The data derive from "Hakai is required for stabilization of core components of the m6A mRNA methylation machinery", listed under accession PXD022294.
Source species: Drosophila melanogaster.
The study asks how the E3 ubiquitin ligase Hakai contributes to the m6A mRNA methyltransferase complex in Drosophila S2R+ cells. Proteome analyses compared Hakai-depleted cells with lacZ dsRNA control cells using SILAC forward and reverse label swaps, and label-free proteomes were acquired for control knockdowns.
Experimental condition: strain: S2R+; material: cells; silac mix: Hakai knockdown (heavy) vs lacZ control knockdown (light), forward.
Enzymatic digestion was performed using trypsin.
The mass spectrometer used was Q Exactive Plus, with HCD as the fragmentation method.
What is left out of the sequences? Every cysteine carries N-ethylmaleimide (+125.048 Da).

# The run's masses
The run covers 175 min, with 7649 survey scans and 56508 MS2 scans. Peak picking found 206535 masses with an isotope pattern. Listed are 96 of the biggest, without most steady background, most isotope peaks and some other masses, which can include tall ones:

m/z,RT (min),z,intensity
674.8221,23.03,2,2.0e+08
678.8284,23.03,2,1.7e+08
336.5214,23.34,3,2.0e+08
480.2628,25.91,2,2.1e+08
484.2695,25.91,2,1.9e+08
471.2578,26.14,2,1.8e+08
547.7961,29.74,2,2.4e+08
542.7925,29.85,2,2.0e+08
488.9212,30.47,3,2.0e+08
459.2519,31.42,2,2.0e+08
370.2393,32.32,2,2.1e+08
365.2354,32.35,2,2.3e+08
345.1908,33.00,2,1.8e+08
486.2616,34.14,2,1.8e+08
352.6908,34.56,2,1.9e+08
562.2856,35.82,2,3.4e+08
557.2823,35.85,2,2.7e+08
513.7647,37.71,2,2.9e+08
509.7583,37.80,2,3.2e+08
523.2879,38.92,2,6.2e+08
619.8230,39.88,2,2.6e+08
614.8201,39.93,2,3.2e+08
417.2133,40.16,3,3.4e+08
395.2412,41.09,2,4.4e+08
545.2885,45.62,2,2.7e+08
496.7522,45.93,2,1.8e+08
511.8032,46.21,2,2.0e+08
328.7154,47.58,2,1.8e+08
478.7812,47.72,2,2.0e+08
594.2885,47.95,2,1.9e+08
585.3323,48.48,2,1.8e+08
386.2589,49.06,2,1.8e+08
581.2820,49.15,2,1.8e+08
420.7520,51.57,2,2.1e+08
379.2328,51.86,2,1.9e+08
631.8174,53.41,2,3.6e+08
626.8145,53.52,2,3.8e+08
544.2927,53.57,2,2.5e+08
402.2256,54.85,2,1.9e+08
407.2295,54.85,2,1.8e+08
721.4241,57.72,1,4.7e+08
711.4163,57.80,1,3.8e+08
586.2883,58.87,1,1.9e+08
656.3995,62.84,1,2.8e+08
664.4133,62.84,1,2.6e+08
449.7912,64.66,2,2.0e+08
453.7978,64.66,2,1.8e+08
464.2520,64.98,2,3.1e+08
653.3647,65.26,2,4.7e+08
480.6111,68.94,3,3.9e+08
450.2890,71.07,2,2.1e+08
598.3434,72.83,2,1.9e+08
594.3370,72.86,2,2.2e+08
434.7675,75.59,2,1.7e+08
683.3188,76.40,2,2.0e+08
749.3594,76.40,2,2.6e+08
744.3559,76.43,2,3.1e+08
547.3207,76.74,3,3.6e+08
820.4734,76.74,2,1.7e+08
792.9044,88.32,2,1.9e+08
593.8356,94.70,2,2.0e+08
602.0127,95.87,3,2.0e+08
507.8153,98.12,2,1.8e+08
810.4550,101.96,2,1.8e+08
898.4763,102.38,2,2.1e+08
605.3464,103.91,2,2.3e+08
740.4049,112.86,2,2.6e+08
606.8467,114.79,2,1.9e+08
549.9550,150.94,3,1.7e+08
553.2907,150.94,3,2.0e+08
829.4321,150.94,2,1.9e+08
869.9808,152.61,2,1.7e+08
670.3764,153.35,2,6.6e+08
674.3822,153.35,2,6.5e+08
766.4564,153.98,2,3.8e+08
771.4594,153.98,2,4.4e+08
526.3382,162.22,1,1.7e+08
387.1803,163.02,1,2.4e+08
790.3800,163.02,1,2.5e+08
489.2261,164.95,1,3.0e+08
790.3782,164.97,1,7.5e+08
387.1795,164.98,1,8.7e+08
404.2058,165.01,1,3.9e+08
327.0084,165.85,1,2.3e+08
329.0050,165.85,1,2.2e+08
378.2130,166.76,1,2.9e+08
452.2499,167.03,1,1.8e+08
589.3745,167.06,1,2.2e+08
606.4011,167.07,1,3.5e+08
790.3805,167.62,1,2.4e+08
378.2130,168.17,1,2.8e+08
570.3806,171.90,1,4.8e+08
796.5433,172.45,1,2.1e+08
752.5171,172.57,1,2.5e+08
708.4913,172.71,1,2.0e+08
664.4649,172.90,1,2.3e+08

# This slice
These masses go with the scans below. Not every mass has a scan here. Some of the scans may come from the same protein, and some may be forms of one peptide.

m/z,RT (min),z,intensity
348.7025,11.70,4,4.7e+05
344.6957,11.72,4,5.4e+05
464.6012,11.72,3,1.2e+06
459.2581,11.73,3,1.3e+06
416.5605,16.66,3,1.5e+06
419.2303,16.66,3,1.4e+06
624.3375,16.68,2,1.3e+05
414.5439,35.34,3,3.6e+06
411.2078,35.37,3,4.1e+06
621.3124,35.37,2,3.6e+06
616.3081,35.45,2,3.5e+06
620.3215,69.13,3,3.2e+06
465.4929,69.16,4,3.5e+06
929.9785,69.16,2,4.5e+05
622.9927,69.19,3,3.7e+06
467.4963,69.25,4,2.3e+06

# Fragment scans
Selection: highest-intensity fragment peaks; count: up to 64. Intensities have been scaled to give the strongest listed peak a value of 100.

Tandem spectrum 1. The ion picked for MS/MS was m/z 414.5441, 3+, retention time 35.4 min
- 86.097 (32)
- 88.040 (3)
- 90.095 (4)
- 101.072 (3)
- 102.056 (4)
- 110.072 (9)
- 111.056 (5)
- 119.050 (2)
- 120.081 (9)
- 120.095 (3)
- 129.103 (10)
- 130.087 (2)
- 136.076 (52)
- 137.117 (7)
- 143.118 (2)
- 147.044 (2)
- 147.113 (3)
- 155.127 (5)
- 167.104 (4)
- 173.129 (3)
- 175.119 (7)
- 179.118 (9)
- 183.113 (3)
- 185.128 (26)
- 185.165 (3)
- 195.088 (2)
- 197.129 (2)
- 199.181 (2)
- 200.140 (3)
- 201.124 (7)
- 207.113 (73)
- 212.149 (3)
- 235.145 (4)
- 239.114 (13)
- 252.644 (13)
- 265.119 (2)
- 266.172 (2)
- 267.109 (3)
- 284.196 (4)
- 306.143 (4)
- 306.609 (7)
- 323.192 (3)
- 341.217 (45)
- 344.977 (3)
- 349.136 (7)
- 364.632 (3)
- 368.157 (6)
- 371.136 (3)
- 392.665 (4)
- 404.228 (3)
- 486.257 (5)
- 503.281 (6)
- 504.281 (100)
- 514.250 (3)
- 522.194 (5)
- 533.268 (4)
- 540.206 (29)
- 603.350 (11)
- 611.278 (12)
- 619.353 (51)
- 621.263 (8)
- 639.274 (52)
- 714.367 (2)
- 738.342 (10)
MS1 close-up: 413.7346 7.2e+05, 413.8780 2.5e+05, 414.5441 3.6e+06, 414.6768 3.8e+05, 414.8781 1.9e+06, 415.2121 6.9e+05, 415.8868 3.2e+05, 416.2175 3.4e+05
Leading candidate: THEGDVVYGVR(+10.01)
Assignment confidence: 99%
Source protein: Serendipity locus protein delta (Sry-delta, P07664)
Peak labels:
- 86.097 (32) ?
- 88.040 (3) immonium D
- 90.095 (4) ?
- 101.072 (3) ?
- 102.056 (4) immonium E
- 110.072 (9) immonium H
- 111.056 (5) b2-H2O^2
- 119.050 (2) ?
- 120.081 (9) ?
- 120.095 (3) ?
- 129.103 (10) ?
- 130.087 (2) ?
- 136.076 (52) immonium Y
- 137.117 (7) ?
- 143.118 (2) ?
- 147.044 (2) ?
- 147.113 (3) ?
- 155.127 (5) ?
- 167.104 (4) ?
- 173.129 (3) ?
- 175.119 (7) ?
- 179.118 (9) ?
- 183.113 (3) ?
- 185.128 (26) y1
- 185.165 (3) ?
- 195.088 (2) ?
- 197.129 (2) ?
- 199.181 (2) ?
- 200.140 (3) ?
- 201.124 (7) ?
- 207.113 (73) ?
- 212.149 (3) ?
- 235.145 (4) ?
- 239.114 (13) b2
- 252.644 (13) y4^2
- 265.119 (2) ?
- 266.172 (2) ?
- 267.109 (3) int. HE
- 284.196 (4) y2
- 306.143 (4) ?
- 306.609 (7) ?
- 323.192 (3) ?
- 341.217 (45) y3
- 344.977 (3) ?
- 349.136 (7) ?
- 364.632 (3) ?
- 368.157 (6) b3
- 371.136 (3) ?
- 392.665 (4) ?
- 404.228 (3) ?
- 486.257 (5) ?
- 503.281 (6) ?
- 504.281 (100) y4
- 514.250 (3) ?
- 522.194 (5) b5-H2O
- 533.268 (4) ?
- 540.206 (29) b5
- 603.350 (11) y5
- 611.278 (12) a6
- 619.353 (51) ?
- 621.263 (8) b6-H2O
- 639.274 (52) b6
- 714.367 (2) ?
- 738.342 (10) b7

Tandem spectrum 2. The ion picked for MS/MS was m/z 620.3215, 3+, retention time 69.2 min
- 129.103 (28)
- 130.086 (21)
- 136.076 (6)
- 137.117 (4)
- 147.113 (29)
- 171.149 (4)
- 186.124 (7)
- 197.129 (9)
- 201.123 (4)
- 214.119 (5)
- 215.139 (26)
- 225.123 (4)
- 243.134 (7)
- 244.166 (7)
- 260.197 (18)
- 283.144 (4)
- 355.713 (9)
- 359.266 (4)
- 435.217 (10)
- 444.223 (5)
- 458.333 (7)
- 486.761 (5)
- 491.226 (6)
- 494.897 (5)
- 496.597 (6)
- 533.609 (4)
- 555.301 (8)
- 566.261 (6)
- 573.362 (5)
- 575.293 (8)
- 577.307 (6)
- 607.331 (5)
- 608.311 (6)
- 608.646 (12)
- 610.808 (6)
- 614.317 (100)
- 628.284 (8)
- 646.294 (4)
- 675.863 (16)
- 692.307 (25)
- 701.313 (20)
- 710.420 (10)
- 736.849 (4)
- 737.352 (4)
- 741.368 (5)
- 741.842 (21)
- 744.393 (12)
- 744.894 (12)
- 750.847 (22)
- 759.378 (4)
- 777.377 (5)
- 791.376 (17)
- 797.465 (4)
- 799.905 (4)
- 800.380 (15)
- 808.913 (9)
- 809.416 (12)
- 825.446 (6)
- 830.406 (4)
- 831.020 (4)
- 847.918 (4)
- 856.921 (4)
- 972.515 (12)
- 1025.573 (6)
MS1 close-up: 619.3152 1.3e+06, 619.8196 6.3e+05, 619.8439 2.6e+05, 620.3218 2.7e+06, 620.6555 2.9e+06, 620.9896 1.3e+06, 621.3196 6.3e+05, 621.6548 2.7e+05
Leading candidate: ELEHHLQFDHDVVLK
Assignment confidence: 99%
Source protein: Serendipity locus protein delta (Sry-delta, P07664)
Peak labels:
- 129.103 (28) y1-H2O
- 130.086 (21) y1-NH3
- 136.076 (6) ?
- 137.117 (4) ?
- 147.113 (29) y1
- 171.149 (4) ?
- 186.124 (7) ?
- 197.129 (9) ?
- 201.123 (4) ?
- 214.119 (5) ?
- 215.139 (26) a2
- 225.123 (4) b2-H2O
- 243.134 (7) b2
- 244.166 (7) ?
- 260.197 (18) y2
- 283.144 (4) ?
- 355.713 (9) y6^2
- 359.266 (4) y3
- 435.217 (10) b7-H2O^2
- 444.223 (5) b7^2
- 458.333 (7) y4
- 486.761 (5) y8^2
- 491.226 (6) b4-H2O
- 494.897 (5) ?
- 496.597 (6) y12^3
- 533.609 (4) ?
- 555.301 (8) ?
- 566.261 (6) b9-H2O^2
- 573.362 (5) y5
- 575.293 (8) ?
- 577.307 (6) y14^3
- 607.331 (5) y10^2
- 608.311 (6) ?
- 608.646 (12) ?
- 610.808 (6) ?
- 614.317 (100) p-H2O^3
- 628.284 (8) b5-H2O
- 646.294 (4) b5
- 675.863 (16) y11^2
- 692.307 (25) b11-H2O^2
- 701.313 (20) b11^2
- 710.420 (10) y6
- 736.849 (4) ?
- 737.352 (4) ?
- 741.368 (5) b6-H2O
- 741.842 (21) b12-H2O^2
- 744.393 (12) y12^2
- 744.894 (12) y12^2 13C
- 750.847 (22) b12^2
- 759.378 (4) b6
- 777.377 (5) ?
- 791.376 (17) b13-H2O^2
- 797.465 (4) ?
- 799.905 (4) y13-H2O^2
- 800.380 (15) b13^2
- 808.913 (9) y13^2
- 809.416 (12) y13^2 13C
- 825.446 (6) y7
- 830.406 (4) ?
- 831.020 (4) ?
- 847.918 (4) b14-H2O^2
- 856.921 (4) b14^2
- 972.515 (12) y8
- 1025.573 (6) ?

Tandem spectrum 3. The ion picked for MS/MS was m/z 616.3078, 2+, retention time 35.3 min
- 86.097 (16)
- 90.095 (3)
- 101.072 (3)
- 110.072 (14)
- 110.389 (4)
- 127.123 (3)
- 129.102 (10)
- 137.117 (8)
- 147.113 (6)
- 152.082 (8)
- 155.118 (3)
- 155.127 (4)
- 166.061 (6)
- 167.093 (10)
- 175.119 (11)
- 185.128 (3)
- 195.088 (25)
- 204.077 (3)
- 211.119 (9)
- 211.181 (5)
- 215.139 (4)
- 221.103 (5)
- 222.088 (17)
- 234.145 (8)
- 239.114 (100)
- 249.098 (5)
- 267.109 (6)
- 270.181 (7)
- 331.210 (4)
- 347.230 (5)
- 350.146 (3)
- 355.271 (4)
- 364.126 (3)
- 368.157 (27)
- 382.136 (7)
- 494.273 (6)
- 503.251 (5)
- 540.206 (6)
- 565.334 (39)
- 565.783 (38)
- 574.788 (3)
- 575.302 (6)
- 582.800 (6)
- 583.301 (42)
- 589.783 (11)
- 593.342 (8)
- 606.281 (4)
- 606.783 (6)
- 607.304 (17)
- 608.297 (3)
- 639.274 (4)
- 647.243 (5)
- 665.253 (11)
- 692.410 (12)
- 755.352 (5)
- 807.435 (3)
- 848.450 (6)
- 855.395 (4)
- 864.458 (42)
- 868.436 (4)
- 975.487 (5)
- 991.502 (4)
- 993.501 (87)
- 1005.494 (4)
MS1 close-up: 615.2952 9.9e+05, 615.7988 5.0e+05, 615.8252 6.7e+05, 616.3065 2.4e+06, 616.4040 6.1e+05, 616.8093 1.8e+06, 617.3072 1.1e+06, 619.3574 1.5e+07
Compared with scan 1, this peptide measures about 10.01 Da lighter. Shared peaks include that scan's b2, b3, b5 and b6. Moved by the same mass: that scan's y1 to 175.119, y3 to 331.210, y4 to 494.273, y5 to 593.342.
Leading candidate: THEGDVVYGVR
Assignment confidence: 99%
Source protein: Serendipity locus protein delta (Sry-delta, P07664)
Peak labels:
- 86.097 (16) ?
- 90.095 (3) ?
- 101.072 (3) ?
- 110.072 (14) immonium H
- 110.389 (4) ?
- 127.123 (3) ?
- 129.102 (10) ?
- 137.117 (8) ?
- 147.113 (6) ?
- 152.082 (8) ?
- 155.118 (3) ?
- 155.127 (4) ?
- 166.061 (6) ?
- 167.093 (10) ?
- 175.119 (11) y1
- 185.128 (3) ?
- 195.088 (25) ?
- 204.077 (3) ?
- 211.119 (9) a2
- 211.181 (5) ?
- 215.139 (4) ?
- 221.103 (5) b2-H2O
- 222.088 (17) ?
- 234.145 (8) ?
- 239.114 (100) b2
- 249.098 (5) int. HE-H2O
- 267.109 (6) int. HE
- 270.181 (7) ?
- 331.210 (4) y3
- 347.230 (5) ?
- 350.146 (3) b3-H2O
- 355.271 (4) ?
- 364.126 (3) ?
- 368.157 (27) b3
- 382.136 (7) ?
- 494.273 (6) y4
- 503.251 (5) ?
- 540.206 (6) b5
- 565.334 (39) ?
- 565.783 (38) y10^2
- 574.788 (3) ?
- 575.302 (6) ?
- 582.800 (6) ?
- 583.301 (42) ?
- 589.783 (11) ?
- 593.342 (8) y5
- 606.281 (4) ?
- 606.783 (6) ?
- 607.304 (17) p-H2O^2
- 608.297 (3) ?
- 639.274 (4) b6
- 647.243 (5) ?
- 665.253 (11) ?
- 692.410 (12) y6
- 755.352 (5) ?
- 807.435 (3) y7
- 848.450 (6) ?
- 855.395 (4) ?
- 864.458 (42) y8
- 868.436 (4) ?
- 975.487 (5) y9-H2O
- 991.502 (4) ?
- 993.501 (87) y9
- 1005.494 (4) ?

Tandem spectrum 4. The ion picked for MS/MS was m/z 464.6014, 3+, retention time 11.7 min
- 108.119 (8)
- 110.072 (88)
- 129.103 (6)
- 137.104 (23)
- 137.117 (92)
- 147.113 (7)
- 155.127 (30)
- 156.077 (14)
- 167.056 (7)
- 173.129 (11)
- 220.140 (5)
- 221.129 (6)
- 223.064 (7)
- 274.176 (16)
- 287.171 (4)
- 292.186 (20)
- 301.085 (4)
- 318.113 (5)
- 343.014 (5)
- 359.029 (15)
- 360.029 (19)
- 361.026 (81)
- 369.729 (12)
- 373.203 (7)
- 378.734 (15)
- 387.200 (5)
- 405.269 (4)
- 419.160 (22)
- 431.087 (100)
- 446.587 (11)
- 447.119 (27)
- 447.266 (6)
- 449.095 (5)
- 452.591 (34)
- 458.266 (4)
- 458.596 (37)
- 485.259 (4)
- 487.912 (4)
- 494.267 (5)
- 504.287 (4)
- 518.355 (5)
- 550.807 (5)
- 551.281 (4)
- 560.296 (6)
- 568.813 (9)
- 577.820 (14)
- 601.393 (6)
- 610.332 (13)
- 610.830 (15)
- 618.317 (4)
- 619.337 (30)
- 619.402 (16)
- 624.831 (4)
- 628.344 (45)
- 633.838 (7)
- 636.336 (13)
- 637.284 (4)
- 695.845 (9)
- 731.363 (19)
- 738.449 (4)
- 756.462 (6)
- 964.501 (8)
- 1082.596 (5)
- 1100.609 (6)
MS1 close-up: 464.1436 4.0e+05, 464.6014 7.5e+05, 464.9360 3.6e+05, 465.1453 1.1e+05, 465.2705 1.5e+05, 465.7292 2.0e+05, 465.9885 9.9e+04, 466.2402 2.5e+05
Leading candidate: K(+8.01)TFNHHTLIHK(+8.01)
Assignment confidence: 99%
Source protein: Serendipity locus protein delta (Sry-delta, P07664)
Peak labels:
- 108.119 (8) ?
- 110.072 (88) immonium H
- 129.103 (6) ?
- 137.104 (23) ?
- 137.117 (92) y1-H2O
- 147.113 (7) ?
- 155.127 (30) y1
- 156.077 (14) ?
- 167.056 (7) ?
- 173.129 (11) ?
- 220.140 (5) ?
- 221.129 (6) ?
- 223.064 (7) ?
- 274.176 (16) y2-H2O
- 287.171 (4) ?
- 292.186 (20) y2
- 301.085 (4) ?
- 318.113 (5) ?
- 343.014 (5) ?
- 359.029 (15) ?
- 360.029 (19) ?
- 361.026 (81) ?
- 369.729 (12) y6-H2O^2
- 373.203 (7) ?
- 378.734 (15) y6^2
- 387.200 (5) b6^2
- 405.269 (4) y3
- 419.160 (22) ?
- 431.087 (100) ?
- 446.587 (11) ?
- 447.119 (27) ?
- 447.266 (6) y7^2
- 449.095 (5) ?
- 452.591 (34) ?
- 458.266 (4) ?
- 458.596 (37) p-H2O^3
- 485.259 (4) b8-H2O^2
- 487.912 (4) ?
- 494.267 (5) b8^2
- 504.287 (4) y8^2
- 518.355 (5) y4
- 550.807 (5) b9^2
- 551.281 (4) ?
- 560.296 (6) ?
- 568.813 (9) y9-H2O^2
- 577.820 (14) y9^2
- 601.393 (6) y5-H2O
- 610.332 (13) b10-H2O^2
- 610.830 (15) b10-NH3^2
- 618.317 (4) ?
- 619.337 (30) b10^2
- 619.402 (16) y5
- 624.831 (4) ?
- 628.344 (45) y10^2
- 633.838 (7) ?
- 636.336 (13) b5
- 637.284 (4) ?
- 695.845 (9) ?
- 731.363 (19) ?
- 738.449 (4) y6-H2O
- 756.462 (6) y6
- 964.501 (8) ?
- 1082.596 (5) b9-H2O
- 1100.609 (6) b9

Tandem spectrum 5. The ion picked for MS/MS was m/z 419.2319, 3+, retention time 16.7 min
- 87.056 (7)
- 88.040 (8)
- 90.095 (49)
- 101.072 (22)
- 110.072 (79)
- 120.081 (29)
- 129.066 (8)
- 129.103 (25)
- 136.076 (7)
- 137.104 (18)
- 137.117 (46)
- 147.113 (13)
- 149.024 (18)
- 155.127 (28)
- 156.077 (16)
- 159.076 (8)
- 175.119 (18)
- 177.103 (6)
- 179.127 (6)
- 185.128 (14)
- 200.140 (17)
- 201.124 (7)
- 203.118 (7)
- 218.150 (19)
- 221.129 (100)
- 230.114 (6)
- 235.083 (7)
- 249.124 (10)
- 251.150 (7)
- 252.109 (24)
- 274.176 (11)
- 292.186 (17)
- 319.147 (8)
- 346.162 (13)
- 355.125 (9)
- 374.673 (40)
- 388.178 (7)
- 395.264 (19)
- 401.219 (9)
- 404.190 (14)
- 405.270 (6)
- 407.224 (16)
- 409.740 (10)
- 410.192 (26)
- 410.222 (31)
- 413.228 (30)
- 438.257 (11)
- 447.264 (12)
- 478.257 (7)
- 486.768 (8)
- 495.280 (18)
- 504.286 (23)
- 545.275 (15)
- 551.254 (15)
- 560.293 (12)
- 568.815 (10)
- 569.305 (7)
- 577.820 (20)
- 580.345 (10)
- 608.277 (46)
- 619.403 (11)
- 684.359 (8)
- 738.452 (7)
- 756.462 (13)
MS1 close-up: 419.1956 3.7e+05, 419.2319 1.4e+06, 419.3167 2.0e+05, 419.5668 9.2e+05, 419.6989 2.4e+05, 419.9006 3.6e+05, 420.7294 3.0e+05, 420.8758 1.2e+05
Against scan 4, this peptide measures about 136.11 Da lighter. Shared peaks include scan 4's y1, y2, y3, y5, y6, y7^2, y8^2 and y9^2. Shifted by that mass, divided by the ion's charge: that scan's b6^2 to 319.147 (b5^2 here).
Leading candidate: TFNHHTLIHK(+8.01)
Assignment confidence: 99%
Source protein: Serendipity locus protein delta (Sry-delta, P07664)
Peak labels:
- 87.056 (7) immonium N
- 88.040 (8) ?
- 90.095 (49) ?
- 101.072 (22) ?
- 110.072 (79) immonium H
- 120.081 (29) immonium F
- 129.066 (8) ?
- 129.103 (25) ?
- 136.076 (7) ?
- 137.104 (18) ?
- 137.117 (46) y1-H2O
- 147.113 (13) ?
- 149.024 (18) ?
- 155.127 (28) y1
- 156.077 (16) ?
- 159.076 (8) ?
- 175.119 (18) ?
- 177.103 (6) ?
- 179.127 (6) ?
- 185.128 (14) ?
- 200.140 (17) ?
- 201.124 (7) ?
- 203.118 (7) ?
- 218.150 (19) ?
- 221.129 (100) a2
- 230.114 (6) ?
- 235.083 (7) ?
- 249.124 (10) b2
- 251.150 (7) ?
- 252.109 (24) ?
- 274.176 (11) y2-H2O
- 292.186 (17) y2
- 319.147 (8) b5^2
- 346.162 (13) ?
- 355.125 (9) ?
- 374.673 (40) ?
- 388.178 (7) ?
- 395.264 (19) ?
- 401.219 (9) ?
- 404.190 (14) ?
- 405.270 (6) y3
- 407.224 (16) ?
- 409.740 (10) ?
- 410.192 (26) ?
- 410.222 (31) ?
- 413.228 (30) p-H2O^3
- 438.257 (11) y7-H2O^2
- 447.264 (12) y7^2
- 478.257 (7) ?
- 486.768 (8) ?
- 495.280 (18) y8-H2O^2
- 504.286 (23) y8^2
- 545.275 (15) ?
- 551.254 (15) ?
- 560.293 (12) ?
- 568.815 (10) y9-H2O^2
- 569.305 (7) y9-NH3^2
- 577.820 (20) y9^2
- 580.345 (10) ?
- 608.277 (46) ?
- 619.403 (11) y5
- 684.359 (8) ?
- 738.452 (7) y6-H2O
- 756.462 (13) y6

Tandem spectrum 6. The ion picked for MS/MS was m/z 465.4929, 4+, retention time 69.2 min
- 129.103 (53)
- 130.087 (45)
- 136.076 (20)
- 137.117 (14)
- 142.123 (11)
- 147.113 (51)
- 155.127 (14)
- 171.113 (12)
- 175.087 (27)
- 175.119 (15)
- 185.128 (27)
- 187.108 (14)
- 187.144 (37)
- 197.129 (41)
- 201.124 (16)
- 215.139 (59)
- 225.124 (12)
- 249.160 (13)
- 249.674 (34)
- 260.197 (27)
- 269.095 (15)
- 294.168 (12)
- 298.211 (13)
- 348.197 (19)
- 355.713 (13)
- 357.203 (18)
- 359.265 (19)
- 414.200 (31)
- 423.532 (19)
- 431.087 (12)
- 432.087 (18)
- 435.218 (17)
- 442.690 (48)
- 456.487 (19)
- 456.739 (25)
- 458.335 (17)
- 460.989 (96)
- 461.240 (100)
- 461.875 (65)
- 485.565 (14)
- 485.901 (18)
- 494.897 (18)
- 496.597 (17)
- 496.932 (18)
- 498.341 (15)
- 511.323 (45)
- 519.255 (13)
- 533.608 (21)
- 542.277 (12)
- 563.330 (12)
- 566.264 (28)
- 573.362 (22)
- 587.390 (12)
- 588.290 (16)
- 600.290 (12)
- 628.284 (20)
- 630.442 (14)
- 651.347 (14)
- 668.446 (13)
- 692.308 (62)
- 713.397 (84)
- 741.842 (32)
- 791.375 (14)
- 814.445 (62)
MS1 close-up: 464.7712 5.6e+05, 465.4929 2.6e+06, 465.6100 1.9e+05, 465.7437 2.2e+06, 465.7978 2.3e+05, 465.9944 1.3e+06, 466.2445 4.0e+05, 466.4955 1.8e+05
Same neutral mass as scan 2, at another charge and at about the same time. Recurring here: scan 2's y1, y2, y3, y4, y5, y6^2 and y12^3.
Leading candidate: ELEHHLQFDHDVVLK
Assignment confidence: 99%
Source protein: Serendipity locus protein delta (Sry-delta, P07664)
Peak labels:
- 129.103 (53) y1-H2O
- 130.087 (45) y1-NH3
- 136.076 (20) ?
- 137.117 (14) ?
- 142.123 (11) ?
- 147.113 (51) y1
- 155.127 (14) ?
- 171.113 (12) ?
- 175.087 (27) ?
- 175.119 (15) ?
- 185.128 (27) ?
- 187.108 (14) ?
- 187.144 (37) ?
- 197.129 (41) ?
- 201.124 (16) ?
- 215.139 (59) a2
- 225.124 (12) b2-H2O
- 249.160 (13) ?
- 249.674 (34) ?
- 260.197 (27) y2
- 269.095 (15) ?
- 294.168 (12) ?
- 298.211 (13) ?
- 348.197 (19) ?
- 355.713 (13) y6^2
- 357.203 (18) ?
- 359.265 (19) y3
- 414.200 (31) ?
- 423.532 (19) ?
- 431.087 (12) ?
- 432.087 (18) ?
- 435.218 (17) b7-H2O^2
- 442.690 (48) ?
- 456.487 (19) ?
- 456.739 (25) ?
- 458.335 (17) y4
- 460.989 (96) p-H2O^4
- 461.240 (100) p-NH3^4
- 461.875 (65) ?
- 485.565 (14) ?
- 485.901 (18) ?
- 494.897 (18) ?
- 496.597 (17) y12^3
- 496.932 (18) y12^3 13C
- 498.341 (15) ?
- 511.323 (45) ?
- 519.255 (13) ?
- 533.608 (21) ?
- 542.277 (12) y9-NH3^2
- 563.330 (12) ?
- 566.264 (28) b9-H2O^2
- 573.362 (22) y5
- 587.390 (12) ?
- 588.290 (16) ?
- 600.290 (12) ?
- 628.284 (20) b5-H2O
- 630.442 (14) ?
- 651.347 (14) ?
- 668.446 (13) ?
- 692.308 (62) b11-H2O^2
- 713.397 (84) ?
- 741.842 (32) b12-H2O^2
- 791.375 (14) b13-H2O^2
- 814.445 (62) ?

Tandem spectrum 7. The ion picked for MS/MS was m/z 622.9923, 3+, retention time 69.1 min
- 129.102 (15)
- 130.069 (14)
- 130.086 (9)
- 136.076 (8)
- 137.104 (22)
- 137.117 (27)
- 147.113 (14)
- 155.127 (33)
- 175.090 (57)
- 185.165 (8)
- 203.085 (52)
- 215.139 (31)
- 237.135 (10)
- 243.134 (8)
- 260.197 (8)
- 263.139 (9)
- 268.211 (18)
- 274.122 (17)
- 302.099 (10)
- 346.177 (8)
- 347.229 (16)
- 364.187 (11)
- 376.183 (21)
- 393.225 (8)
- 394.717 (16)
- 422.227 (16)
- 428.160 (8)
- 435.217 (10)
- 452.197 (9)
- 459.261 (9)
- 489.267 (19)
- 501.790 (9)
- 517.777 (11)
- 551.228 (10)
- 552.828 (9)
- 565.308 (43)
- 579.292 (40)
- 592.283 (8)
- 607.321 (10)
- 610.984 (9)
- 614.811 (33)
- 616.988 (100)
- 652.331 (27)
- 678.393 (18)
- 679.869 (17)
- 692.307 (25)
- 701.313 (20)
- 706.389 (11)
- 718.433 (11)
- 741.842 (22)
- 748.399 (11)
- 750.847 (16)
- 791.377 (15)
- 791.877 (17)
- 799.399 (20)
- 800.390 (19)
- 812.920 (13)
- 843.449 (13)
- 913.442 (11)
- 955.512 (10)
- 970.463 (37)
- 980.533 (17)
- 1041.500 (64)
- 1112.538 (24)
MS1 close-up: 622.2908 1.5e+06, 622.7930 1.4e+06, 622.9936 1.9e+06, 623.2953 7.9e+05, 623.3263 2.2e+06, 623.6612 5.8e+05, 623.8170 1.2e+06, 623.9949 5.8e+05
Compared with scan 2, the neutral mass is about 8.01 Da heavier. The peaks in common include scan 2's b2, b11^2 and b12^2. Moved by the same mass, divided by the ion's charge: that scan's y1 to 155.127, y2 to 268.211, y6 to 718.433, y8 to 980.533, y11^2 to 679.869.
Leading candidate: ELEHHLQFDHDVVLK(+8.01)
Assignment confidence: 99%
Source protein: Serendipity locus protein delta (Sry-delta, P07664)
Peak labels:
- 129.102 (15) ?
- 130.069 (14) ?
- 130.086 (9) ?
- 136.076 (8) ?
- 137.104 (22) ?
- 137.117 (27) y1-H2O
- 147.113 (14) ?
- 155.127 (33) y1
- 175.090 (57) ?
- 185.165 (8) ?
- 203.085 (52) ?
- 215.139 (31) a2
- 237.135 (10) ?
- 243.134 (8) b2
- 260.197 (8) ?
- 263.139 (9) ?
- 268.211 (18) y2
- 274.122 (17) ?
- 302.099 (10) ?
- 346.177 (8) ?
- 347.229 (16) ?
- 364.187 (11) ?
- 376.183 (21) ?
- 393.225 (8) ?
- 394.717 (16) ?
- 422.227 (16) ?
- 428.160 (8) ?
- 435.217 (10) b7-H2O^2
- 452.197 (9) ?
- 459.261 (9) ?
- 489.267 (19) ?
- 501.790 (9) ?
- 517.777 (11) ?
- 551.228 (10) ?
- 552.828 (9) ?
- 565.308 (43) ?
- 579.292 (40) ?
- 592.283 (8) ?
- 607.321 (10) ?
- 610.984 (9) ?
- 614.811 (33) ?
- 616.988 (100) p-H2O^3
- 652.331 (27) ?
- 678.393 (18) ?
- 679.869 (17) y11^2
- 692.307 (25) b11-H2O^2
- 701.313 (20) b11^2
- 706.389 (11) ?
- 718.433 (11) y6
- 741.842 (22) b12-H2O^2
- 748.399 (11) y12^2
- 750.847 (16) b12^2
- 791.377 (15) b13-H2O^2
- 791.877 (17) b13-H2O^2 13C
- 799.399 (20) ?
- 800.390 (19) ?
- 812.920 (13) y13^2
- 843.449 (13) ?
- 913.442 (11) ?
- 955.512 (10) ?
- 970.463 (37) ?
- 980.533 (17) y8
- 1041.500 (64) ?
- 1112.538 (24) ?

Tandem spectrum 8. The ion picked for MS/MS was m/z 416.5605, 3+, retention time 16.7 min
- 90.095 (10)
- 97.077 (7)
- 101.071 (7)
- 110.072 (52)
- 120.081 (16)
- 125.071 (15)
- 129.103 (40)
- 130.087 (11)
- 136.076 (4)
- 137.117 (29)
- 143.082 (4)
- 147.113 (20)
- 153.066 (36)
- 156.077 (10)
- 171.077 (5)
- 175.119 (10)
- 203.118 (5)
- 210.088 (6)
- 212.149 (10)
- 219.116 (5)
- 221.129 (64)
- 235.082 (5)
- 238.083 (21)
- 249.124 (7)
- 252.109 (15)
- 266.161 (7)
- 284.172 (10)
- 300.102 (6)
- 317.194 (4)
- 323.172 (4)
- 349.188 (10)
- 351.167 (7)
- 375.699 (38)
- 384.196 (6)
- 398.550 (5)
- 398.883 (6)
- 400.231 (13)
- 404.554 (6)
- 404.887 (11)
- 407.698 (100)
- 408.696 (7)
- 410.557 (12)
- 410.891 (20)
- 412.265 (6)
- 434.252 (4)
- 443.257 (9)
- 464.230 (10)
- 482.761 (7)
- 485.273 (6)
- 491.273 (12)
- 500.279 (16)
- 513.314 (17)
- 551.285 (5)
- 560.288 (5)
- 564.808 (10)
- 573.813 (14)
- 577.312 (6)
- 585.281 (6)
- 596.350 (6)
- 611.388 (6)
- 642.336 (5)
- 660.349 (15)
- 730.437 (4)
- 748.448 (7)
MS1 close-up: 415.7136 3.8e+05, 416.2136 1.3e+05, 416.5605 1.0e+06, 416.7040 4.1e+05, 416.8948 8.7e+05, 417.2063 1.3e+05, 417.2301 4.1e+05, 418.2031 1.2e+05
Compared with scan 5, the neutral mass is about 8.01 Da lighter. Recurring here: scan 5's b2. Shifted by that mass, divided by the ion's charge: that scan's y1 to 147.113, y2 to 284.172, y5 to 611.388, y6 to 748.448, y7^2 to 443.257.
Leading candidate: TFNHHTLIHK
Assignment confidence: 99%
Source protein: Serendipity locus protein delta (Sry-delta, P07664)
Peak labels:
- 90.095 (10) ?
- 97.077 (7) ?
- 101.071 (7) ?
- 110.072 (52) immonium H
- 120.081 (16) immonium F
- 125.071 (15) ?
- 129.103 (40) y1-H2O
- 130.087 (11) y1-NH3
- 136.076 (4) ?
- 137.117 (29) ?
- 143.082 (4) ?
- 147.113 (20) y1
- 153.066 (36) ?
- 156.077 (10) ?
- 171.077 (5) ?
- 175.119 (10) ?
- 203.118 (5) ?
- 210.088 (6) ?
- 212.149 (10) ?
- 219.116 (5) ?
- 221.129 (64) a2
- 235.082 (5) ?
- 238.083 (21) ?
- 249.124 (7) b2
- 252.109 (15) ?
- 266.161 (7) y2-H2O
- 284.172 (10) y2
- 300.102 (6) ?
- 317.194 (4) ?
- 323.172 (4) ?
- 349.188 (10) ?
- 351.167 (7) ?
- 375.699 (38) ?
- 384.196 (6) ?
- 398.550 (5) ?
- 398.883 (6) ?
- 400.231 (13) ?
- 404.554 (6) ?
- 404.887 (11) ?
- 407.698 (100) ?
- 408.696 (7) ?
- 410.557 (12) p-H2O^3
- 410.891 (20) ?
- 412.265 (6) ?
- 434.252 (4) y7-H2O^2
- 443.257 (9) y7^2
- 464.230 (10) ?
- 482.761 (7) ?
- 485.273 (6) ?
- 491.273 (12) y8-H2O^2
- 500.279 (16) y8^2
- 513.314 (17) ?
- 551.285 (5) b9^2
- 560.288 (5) ?
- 564.808 (10) y9-H2O^2
- 573.813 (14) y9^2
- 577.312 (6) ?
- 585.281 (6) ?
- 596.350 (6) ?
- 611.388 (6) y5
- 642.336 (5) ?
- 660.349 (15) ?
- 730.437 (4) y6-H2O
- 748.448 (7) y6

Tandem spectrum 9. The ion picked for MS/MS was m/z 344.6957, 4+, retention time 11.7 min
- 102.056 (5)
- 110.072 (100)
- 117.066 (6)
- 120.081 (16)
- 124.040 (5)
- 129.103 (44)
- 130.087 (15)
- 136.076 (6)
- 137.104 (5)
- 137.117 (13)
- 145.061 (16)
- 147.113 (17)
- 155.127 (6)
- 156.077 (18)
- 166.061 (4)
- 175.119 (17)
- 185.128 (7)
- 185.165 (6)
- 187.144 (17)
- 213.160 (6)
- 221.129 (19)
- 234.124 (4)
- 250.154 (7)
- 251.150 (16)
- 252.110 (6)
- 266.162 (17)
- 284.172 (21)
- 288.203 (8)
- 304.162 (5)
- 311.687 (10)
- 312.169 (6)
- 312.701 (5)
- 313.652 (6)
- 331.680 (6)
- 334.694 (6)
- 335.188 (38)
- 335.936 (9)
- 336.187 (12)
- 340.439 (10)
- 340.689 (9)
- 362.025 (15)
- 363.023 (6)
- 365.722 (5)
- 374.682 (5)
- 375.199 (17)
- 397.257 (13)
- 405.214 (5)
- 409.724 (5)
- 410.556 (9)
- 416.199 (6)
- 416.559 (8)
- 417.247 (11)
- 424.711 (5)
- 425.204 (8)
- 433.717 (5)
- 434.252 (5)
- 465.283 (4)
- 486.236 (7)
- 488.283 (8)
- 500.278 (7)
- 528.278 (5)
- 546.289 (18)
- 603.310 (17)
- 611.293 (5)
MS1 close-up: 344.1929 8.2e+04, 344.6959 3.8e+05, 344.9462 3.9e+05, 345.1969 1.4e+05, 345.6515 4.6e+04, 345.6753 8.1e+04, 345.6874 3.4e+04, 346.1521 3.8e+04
Relative to scan 8, the neutral mass is about 128.09 Da heavier. The peaks in common include scan 8's y1, y2 and y8^2.
Leading candidate: KTFNHHTLIHK
Assignment confidence: 99%
Source protein: Serendipity locus protein delta (Sry-delta, P07664)
Peak labels:
- 102.056 (5) ?
- 110.072 (100) immonium H
- 117.066 (6) ?
- 120.081 (16) immonium F
- 124.040 (5) ?
- 129.103 (44) y1-H2O
- 130.087 (15) y1-NH3
- 136.076 (6) ?
- 137.104 (5) ?
- 137.117 (13) ?
- 145.061 (16) ?
- 147.113 (17) y1
- 155.127 (6) ?
- 156.077 (18) ?
- 166.061 (4) ?
- 175.119 (17) ?
- 185.128 (7) ?
- 185.165 (6) ?
- 187.144 (17) ?
- 213.160 (6) ?
- 221.129 (19) ?
- 234.124 (4) ?
- 250.154 (7) y6^3
- 251.150 (16) ?
- 252.110 (6) ?
- 266.162 (17) y2-H2O
- 284.172 (21) y2
- 288.203 (8) ?
- 304.162 (5) ?
- 311.687 (10) ?
- 312.169 (6) ?
- 312.701 (5) ?
- 313.652 (6) ?
- 331.680 (6) ?
- 334.694 (6) ?
- 335.188 (38) ?
- 335.936 (9) ?
- 336.187 (12) ?
- 340.439 (10) p-NH3^4
- 340.689 (9) p-NH3^4 13C
- 362.025 (15) ?
- 363.023 (6) ?
- 365.722 (5) y6-H2O^2
- 374.682 (5) b6-NH3^2
- 375.199 (17) ?
- 397.257 (13) y3
- 405.214 (5) ?
- 409.724 (5) ?
- 410.556 (9) b10^3
- 416.199 (6) ?
- 416.559 (8) y10^3
- 417.247 (11) ?
- 424.711 (5) b7-H2O^2
- 425.204 (8) b7-NH3^2
- 433.717 (5) b7^2
- 434.252 (5) y7-H2O^2
- 465.283 (4) int. HTLI
- 486.236 (7) ?
- 488.283 (8) ?
- 500.278 (7) y8^2
- 528.278 (5) ?
- 546.289 (18) ?
- 603.310 (17) ?
- 611.293 (5) b5-NH3

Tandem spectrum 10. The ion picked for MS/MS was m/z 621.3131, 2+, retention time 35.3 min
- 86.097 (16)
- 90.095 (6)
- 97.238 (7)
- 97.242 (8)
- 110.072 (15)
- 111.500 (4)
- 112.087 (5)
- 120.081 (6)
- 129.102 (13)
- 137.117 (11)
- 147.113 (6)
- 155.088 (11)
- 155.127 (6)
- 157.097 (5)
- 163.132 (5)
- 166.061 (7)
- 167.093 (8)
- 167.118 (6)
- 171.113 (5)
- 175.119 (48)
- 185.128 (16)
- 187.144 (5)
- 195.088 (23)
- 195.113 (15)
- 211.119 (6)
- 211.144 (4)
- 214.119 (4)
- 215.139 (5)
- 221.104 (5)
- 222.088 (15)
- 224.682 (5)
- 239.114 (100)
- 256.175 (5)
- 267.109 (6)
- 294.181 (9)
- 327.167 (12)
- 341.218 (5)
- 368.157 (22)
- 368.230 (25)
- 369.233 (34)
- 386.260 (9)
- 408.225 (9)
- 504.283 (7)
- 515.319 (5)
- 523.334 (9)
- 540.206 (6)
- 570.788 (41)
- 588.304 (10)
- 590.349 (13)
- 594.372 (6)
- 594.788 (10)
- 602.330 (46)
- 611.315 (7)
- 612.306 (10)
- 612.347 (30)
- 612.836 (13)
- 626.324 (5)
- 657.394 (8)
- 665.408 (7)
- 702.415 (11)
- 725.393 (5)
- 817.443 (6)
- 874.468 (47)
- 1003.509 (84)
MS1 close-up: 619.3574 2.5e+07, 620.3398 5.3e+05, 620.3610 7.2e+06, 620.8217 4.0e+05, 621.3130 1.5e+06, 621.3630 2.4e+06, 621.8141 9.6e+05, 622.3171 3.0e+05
Same neutral mass as scan 1, at another charge and at about the same time. The peaks in common include scan 1's b2, b3, b5, y1, y3 and y4.
Leading candidate: THEGDVVYGVR(+10.01)
Assignment confidence: 99%
Source protein: Serendipity locus protein delta (Sry-delta, P07664)
Peak labels:
- 86.097 (16) ?
- 90.095 (6) ?
- 97.238 (7) ?
- 97.242 (8) ?
- 110.072 (15) immonium H
- 111.500 (4) ?
- 112.087 (5) ?
- 120.081 (6) ?
- 129.102 (13) int. GV-CO
- 137.117 (11) ?
- 147.113 (6) ?
- 155.088 (11) ?
- 155.127 (6) ?
- 157.097 (5) int. GV
- 163.132 (5) ?
- 166.061 (7) ?
- 167.093 (8) ?
- 167.118 (6) y1-H2O
- 171.113 (5) ?
- 175.119 (48) ?
- 185.128 (16) y1
- 187.144 (5) ?
- 195.088 (23) ?
- 195.113 (15) ?
- 211.119 (6) a2
- 211.144 (4) ?
- 214.119 (4) ?
- 215.139 (5) ?
- 221.104 (5) b2-H2O
- 222.088 (15) ?
- 224.682 (5) ?
- 239.114 (100) b2
- 256.175 (5) ?
- 267.109 (6) int. HE
- 294.181 (9) ?
- 327.167 (12) ?
- 341.218 (5) y3
- 368.157 (22) b3
- 368.230 (25) ?
- 369.233 (34) ?
- 386.260 (9) ?
- 408.225 (9) ?
- 504.283 (7) y4
- 515.319 (5) ?
- 523.334 (9) ?
- 540.206 (6) b5
- 570.788 (41) y10^2
- 588.304 (10) ?
- 590.349 (13) ?
- 594.372 (6) ?
- 594.788 (10) ?
- 602.330 (46) ?
- 611.315 (7) ?
- 612.306 (10) p-H2O^2
- 612.347 (30) ?
- 612.836 (13) ?
- 626.324 (5) ?
- 657.394 (8) ?
- 665.408 (7) ?
- 702.415 (11) y6
- 725.393 (5) ?
- 817.443 (6) y7
- 874.468 (47) y8
- 1003.509 (84) y9

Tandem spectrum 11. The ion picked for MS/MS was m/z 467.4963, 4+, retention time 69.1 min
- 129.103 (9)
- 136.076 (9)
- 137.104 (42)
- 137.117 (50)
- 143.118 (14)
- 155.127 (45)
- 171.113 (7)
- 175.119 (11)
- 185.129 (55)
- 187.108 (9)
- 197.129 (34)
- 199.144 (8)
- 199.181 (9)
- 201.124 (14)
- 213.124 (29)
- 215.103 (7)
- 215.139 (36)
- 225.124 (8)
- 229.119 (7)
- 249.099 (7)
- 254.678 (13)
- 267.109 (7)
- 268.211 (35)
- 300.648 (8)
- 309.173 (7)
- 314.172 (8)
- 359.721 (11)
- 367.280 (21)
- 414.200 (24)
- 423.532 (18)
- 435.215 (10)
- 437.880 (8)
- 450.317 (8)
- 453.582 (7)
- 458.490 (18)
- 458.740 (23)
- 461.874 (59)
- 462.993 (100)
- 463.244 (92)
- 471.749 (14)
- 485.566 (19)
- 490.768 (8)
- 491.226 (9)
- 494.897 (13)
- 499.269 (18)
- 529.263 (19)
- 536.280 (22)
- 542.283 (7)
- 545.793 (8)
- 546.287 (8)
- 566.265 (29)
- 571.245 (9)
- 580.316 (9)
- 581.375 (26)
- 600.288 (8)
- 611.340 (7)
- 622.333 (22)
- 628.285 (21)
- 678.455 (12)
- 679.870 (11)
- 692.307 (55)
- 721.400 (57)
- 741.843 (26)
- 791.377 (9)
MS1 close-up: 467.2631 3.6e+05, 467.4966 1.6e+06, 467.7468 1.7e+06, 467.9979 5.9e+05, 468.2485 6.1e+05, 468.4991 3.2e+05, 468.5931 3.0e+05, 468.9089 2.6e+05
The same neutral mass as scan 7, at another charge and at about the same time. The peaks in common include that scan's y1, y2 and y11^2.
Leading candidate: ELEHHLQFDHDVVLK(+8.01)
Assignment confidence: 99%
Source protein: Serendipity locus protein delta (Sry-delta, P07664)
Peak labels:
- 129.103 (9) ?
- 136.076 (9) ?
- 137.104 (42) ?
- 137.117 (50) y1-H2O
- 143.118 (14) ?
- 155.127 (45) y1
- 171.113 (7) ?
- 175.119 (11) ?
- 185.129 (55) ?
- 187.108 (9) int. DV-CO
- 197.129 (34) ?
- 199.144 (8) int. VV
- 199.181 (9) ?
- 201.124 (14) ?
- 213.124 (29) ?
- 215.103 (7) int. DV
- 215.139 (36) a2
- 225.124 (8) b2-H2O
- 229.119 (7) ?
- 249.099 (7) int. EH-H2O
- 254.678 (13) ?
- 267.109 (7) int. EH
- 268.211 (35) y2
- 300.648 (8) ?
- 309.173 (7) ?
- 314.172 (8) int. DVV
- 359.721 (11) y6^2
- 367.280 (21) y3
- 414.200 (24) ?
- 423.532 (18) ?
- 435.215 (10) b7-H2O^2
- 437.880 (8) ?
- 450.317 (8) ?
- 453.582 (7) y11^3
- 458.490 (18) ?
- 458.740 (23) ?
- 461.874 (59) ?
- 462.993 (100) p-H2O^4
- 463.244 (92) p-NH3^4
- 471.749 (14) ?
- 485.566 (19) ?
- 490.768 (8) y8^2
- 491.226 (9) b4-H2O
- 494.897 (13) ?
- 499.269 (18) y12^3
- 529.263 (19) ?
- 536.280 (22) ?
- 542.283 (7) y13^3
- 545.793 (8) y9-H2O^2
- 546.287 (8) y9-NH3^2
- 566.265 (29) b9-H2O^2
- 571.245 (9) ?
- 580.316 (9) ?
- 581.375 (26) y5
- 600.288 (8) ?
- 611.340 (7) y10^2
- 622.333 (22) ?
- 628.285 (21) b5-H2O
- 678.455 (12) ?
- 679.870 (11) y11^2
- 692.307 (55) b11-H2O^2
- 721.400 (57) ?
- 741.843 (26) b12-H2O^2
- 791.377 (9) b13-H2O^2

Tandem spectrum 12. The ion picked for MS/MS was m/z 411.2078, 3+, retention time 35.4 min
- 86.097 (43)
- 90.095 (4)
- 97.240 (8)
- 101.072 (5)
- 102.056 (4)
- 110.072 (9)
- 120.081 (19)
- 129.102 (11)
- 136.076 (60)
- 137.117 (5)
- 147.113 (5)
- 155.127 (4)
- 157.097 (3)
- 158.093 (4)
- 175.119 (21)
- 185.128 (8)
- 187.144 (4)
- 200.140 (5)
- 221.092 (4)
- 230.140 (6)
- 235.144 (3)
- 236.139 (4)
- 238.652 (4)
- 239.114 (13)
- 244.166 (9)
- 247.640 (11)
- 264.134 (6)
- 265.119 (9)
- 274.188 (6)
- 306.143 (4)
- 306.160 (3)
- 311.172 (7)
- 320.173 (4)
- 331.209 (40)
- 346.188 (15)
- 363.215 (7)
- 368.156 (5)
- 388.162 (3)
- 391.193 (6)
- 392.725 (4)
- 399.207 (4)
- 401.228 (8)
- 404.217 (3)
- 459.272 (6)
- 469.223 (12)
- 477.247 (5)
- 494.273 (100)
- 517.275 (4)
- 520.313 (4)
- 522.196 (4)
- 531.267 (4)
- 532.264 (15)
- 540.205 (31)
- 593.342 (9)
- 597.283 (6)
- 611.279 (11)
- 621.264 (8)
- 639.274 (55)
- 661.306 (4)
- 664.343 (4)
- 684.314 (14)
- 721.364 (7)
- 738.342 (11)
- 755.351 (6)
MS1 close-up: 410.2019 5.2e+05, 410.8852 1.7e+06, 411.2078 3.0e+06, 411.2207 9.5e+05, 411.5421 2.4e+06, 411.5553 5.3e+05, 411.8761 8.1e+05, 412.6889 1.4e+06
Same neutral mass as scan 3, at another charge and at about the same time. Shared peaks include scan 3's b2, b3, b5, b6, y1, y3, y4 and y5.
Leading candidate: THEGDVVYGVR
Assignment confidence: 99%
Source protein: Serendipity locus protein delta (Sry-delta, P07664)
Peak labels:
- 86.097 (43) ?
- 90.095 (4) ?
- 97.240 (8) ?
- 101.072 (5) ?
- 102.056 (4) immonium E
- 110.072 (9) immonium H
- 120.081 (19) ?
- 129.102 (11) int. GV-CO
- 136.076 (60) immonium Y
- 137.117 (5) ?
- 147.113 (5) ?
- 155.127 (4) ?
- 157.097 (3) int. GV
- 158.093 (4) y1-NH3
- 175.119 (21) y1
- 185.128 (8) ?
- 187.144 (4) ?
- 200.140 (5) ?
- 221.092 (4) int. YG
- 230.140 (6) ?
- 235.144 (3) ?
- 236.139 (4) ?
- 238.652 (4) ?
- 239.114 (13) b2
- 244.166 (9) ?
- 247.640 (11) y4^2
- 264.134 (6) ?
- 265.119 (9) ?
- 274.188 (6) y2
- 306.143 (4) ?
- 306.160 (3) ?
- 311.172 (7) ?
- 320.173 (4) ?
- 331.209 (40) y3
- 346.188 (15) ?
- 363.215 (7) ?
- 368.156 (5) b3
- 388.162 (3) ?
- 391.193 (6) ?
- 392.725 (4) ?
- 399.207 (4) ?
- 401.228 (8) ?
- 404.217 (3) ?
- 459.272 (6) ?
- 469.223 (12) ?
- 477.247 (5) y4-NH3
- 494.273 (100) y4
- 517.275 (4) ?
- 520.313 (4) ?
- 522.196 (4) b5-H2O
- 531.267 (4) ?
- 532.264 (15) ?
- 540.205 (31) b5
- 593.342 (9) y5
- 597.283 (6) ?
- 611.279 (11) a6
- 621.264 (8) b6-H2O
- 639.274 (55) b6
- 661.306 (4) ?
- 664.343 (4) ?
- 684.314 (14) ?
- 721.364 (7) ?
- 738.342 (11) b7
- 755.351 (6) ?

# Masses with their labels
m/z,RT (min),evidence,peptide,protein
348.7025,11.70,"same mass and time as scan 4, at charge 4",K(+8.01)TFNHHTLIHK(+8.01),Sry-delta
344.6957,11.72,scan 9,KTFNHHTLIHK,Sry-delta
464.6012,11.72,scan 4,K(+8.01)TFNHHTLIHK(+8.01),Sry-delta
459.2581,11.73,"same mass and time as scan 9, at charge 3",KTFNHHTLIHK,Sry-delta
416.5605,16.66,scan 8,TFNHHTLIHK,Sry-delta
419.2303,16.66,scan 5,TFNHHTLIHK(+8.01),Sry-delta
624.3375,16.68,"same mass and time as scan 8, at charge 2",TFNHHTLIHK,Sry-delta
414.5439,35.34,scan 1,THEGDVVYGVR(+10.01),Sry-delta
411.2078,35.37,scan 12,THEGDVVYGVR,Sry-delta
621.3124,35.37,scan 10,THEGDVVYGVR(+10.01),Sry-delta
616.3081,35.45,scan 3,THEGDVVYGVR,Sry-delta
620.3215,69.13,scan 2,ELEHHLQFDHDVVLK,Sry-delta
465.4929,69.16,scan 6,ELEHHLQFDHDVVLK,Sry-delta
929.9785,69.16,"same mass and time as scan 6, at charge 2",ELEHHLQFDHDVVLK,Sry-delta
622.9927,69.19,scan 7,ELEHHLQFDHDVVLK(+8.01),Sry-delta
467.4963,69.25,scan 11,ELEHHLQFDHDVVLK(+8.01),Sry-delta

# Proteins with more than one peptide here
- Scans 1, 2, 3, 4, 5, 6, 7, 8, 9, 10, 11 and 12: 4 peptides of Serendipity locus protein delta (Sry-delta, P07664). These scans cover residues 321-331, 358-368 and 419-433 of its 433 residues.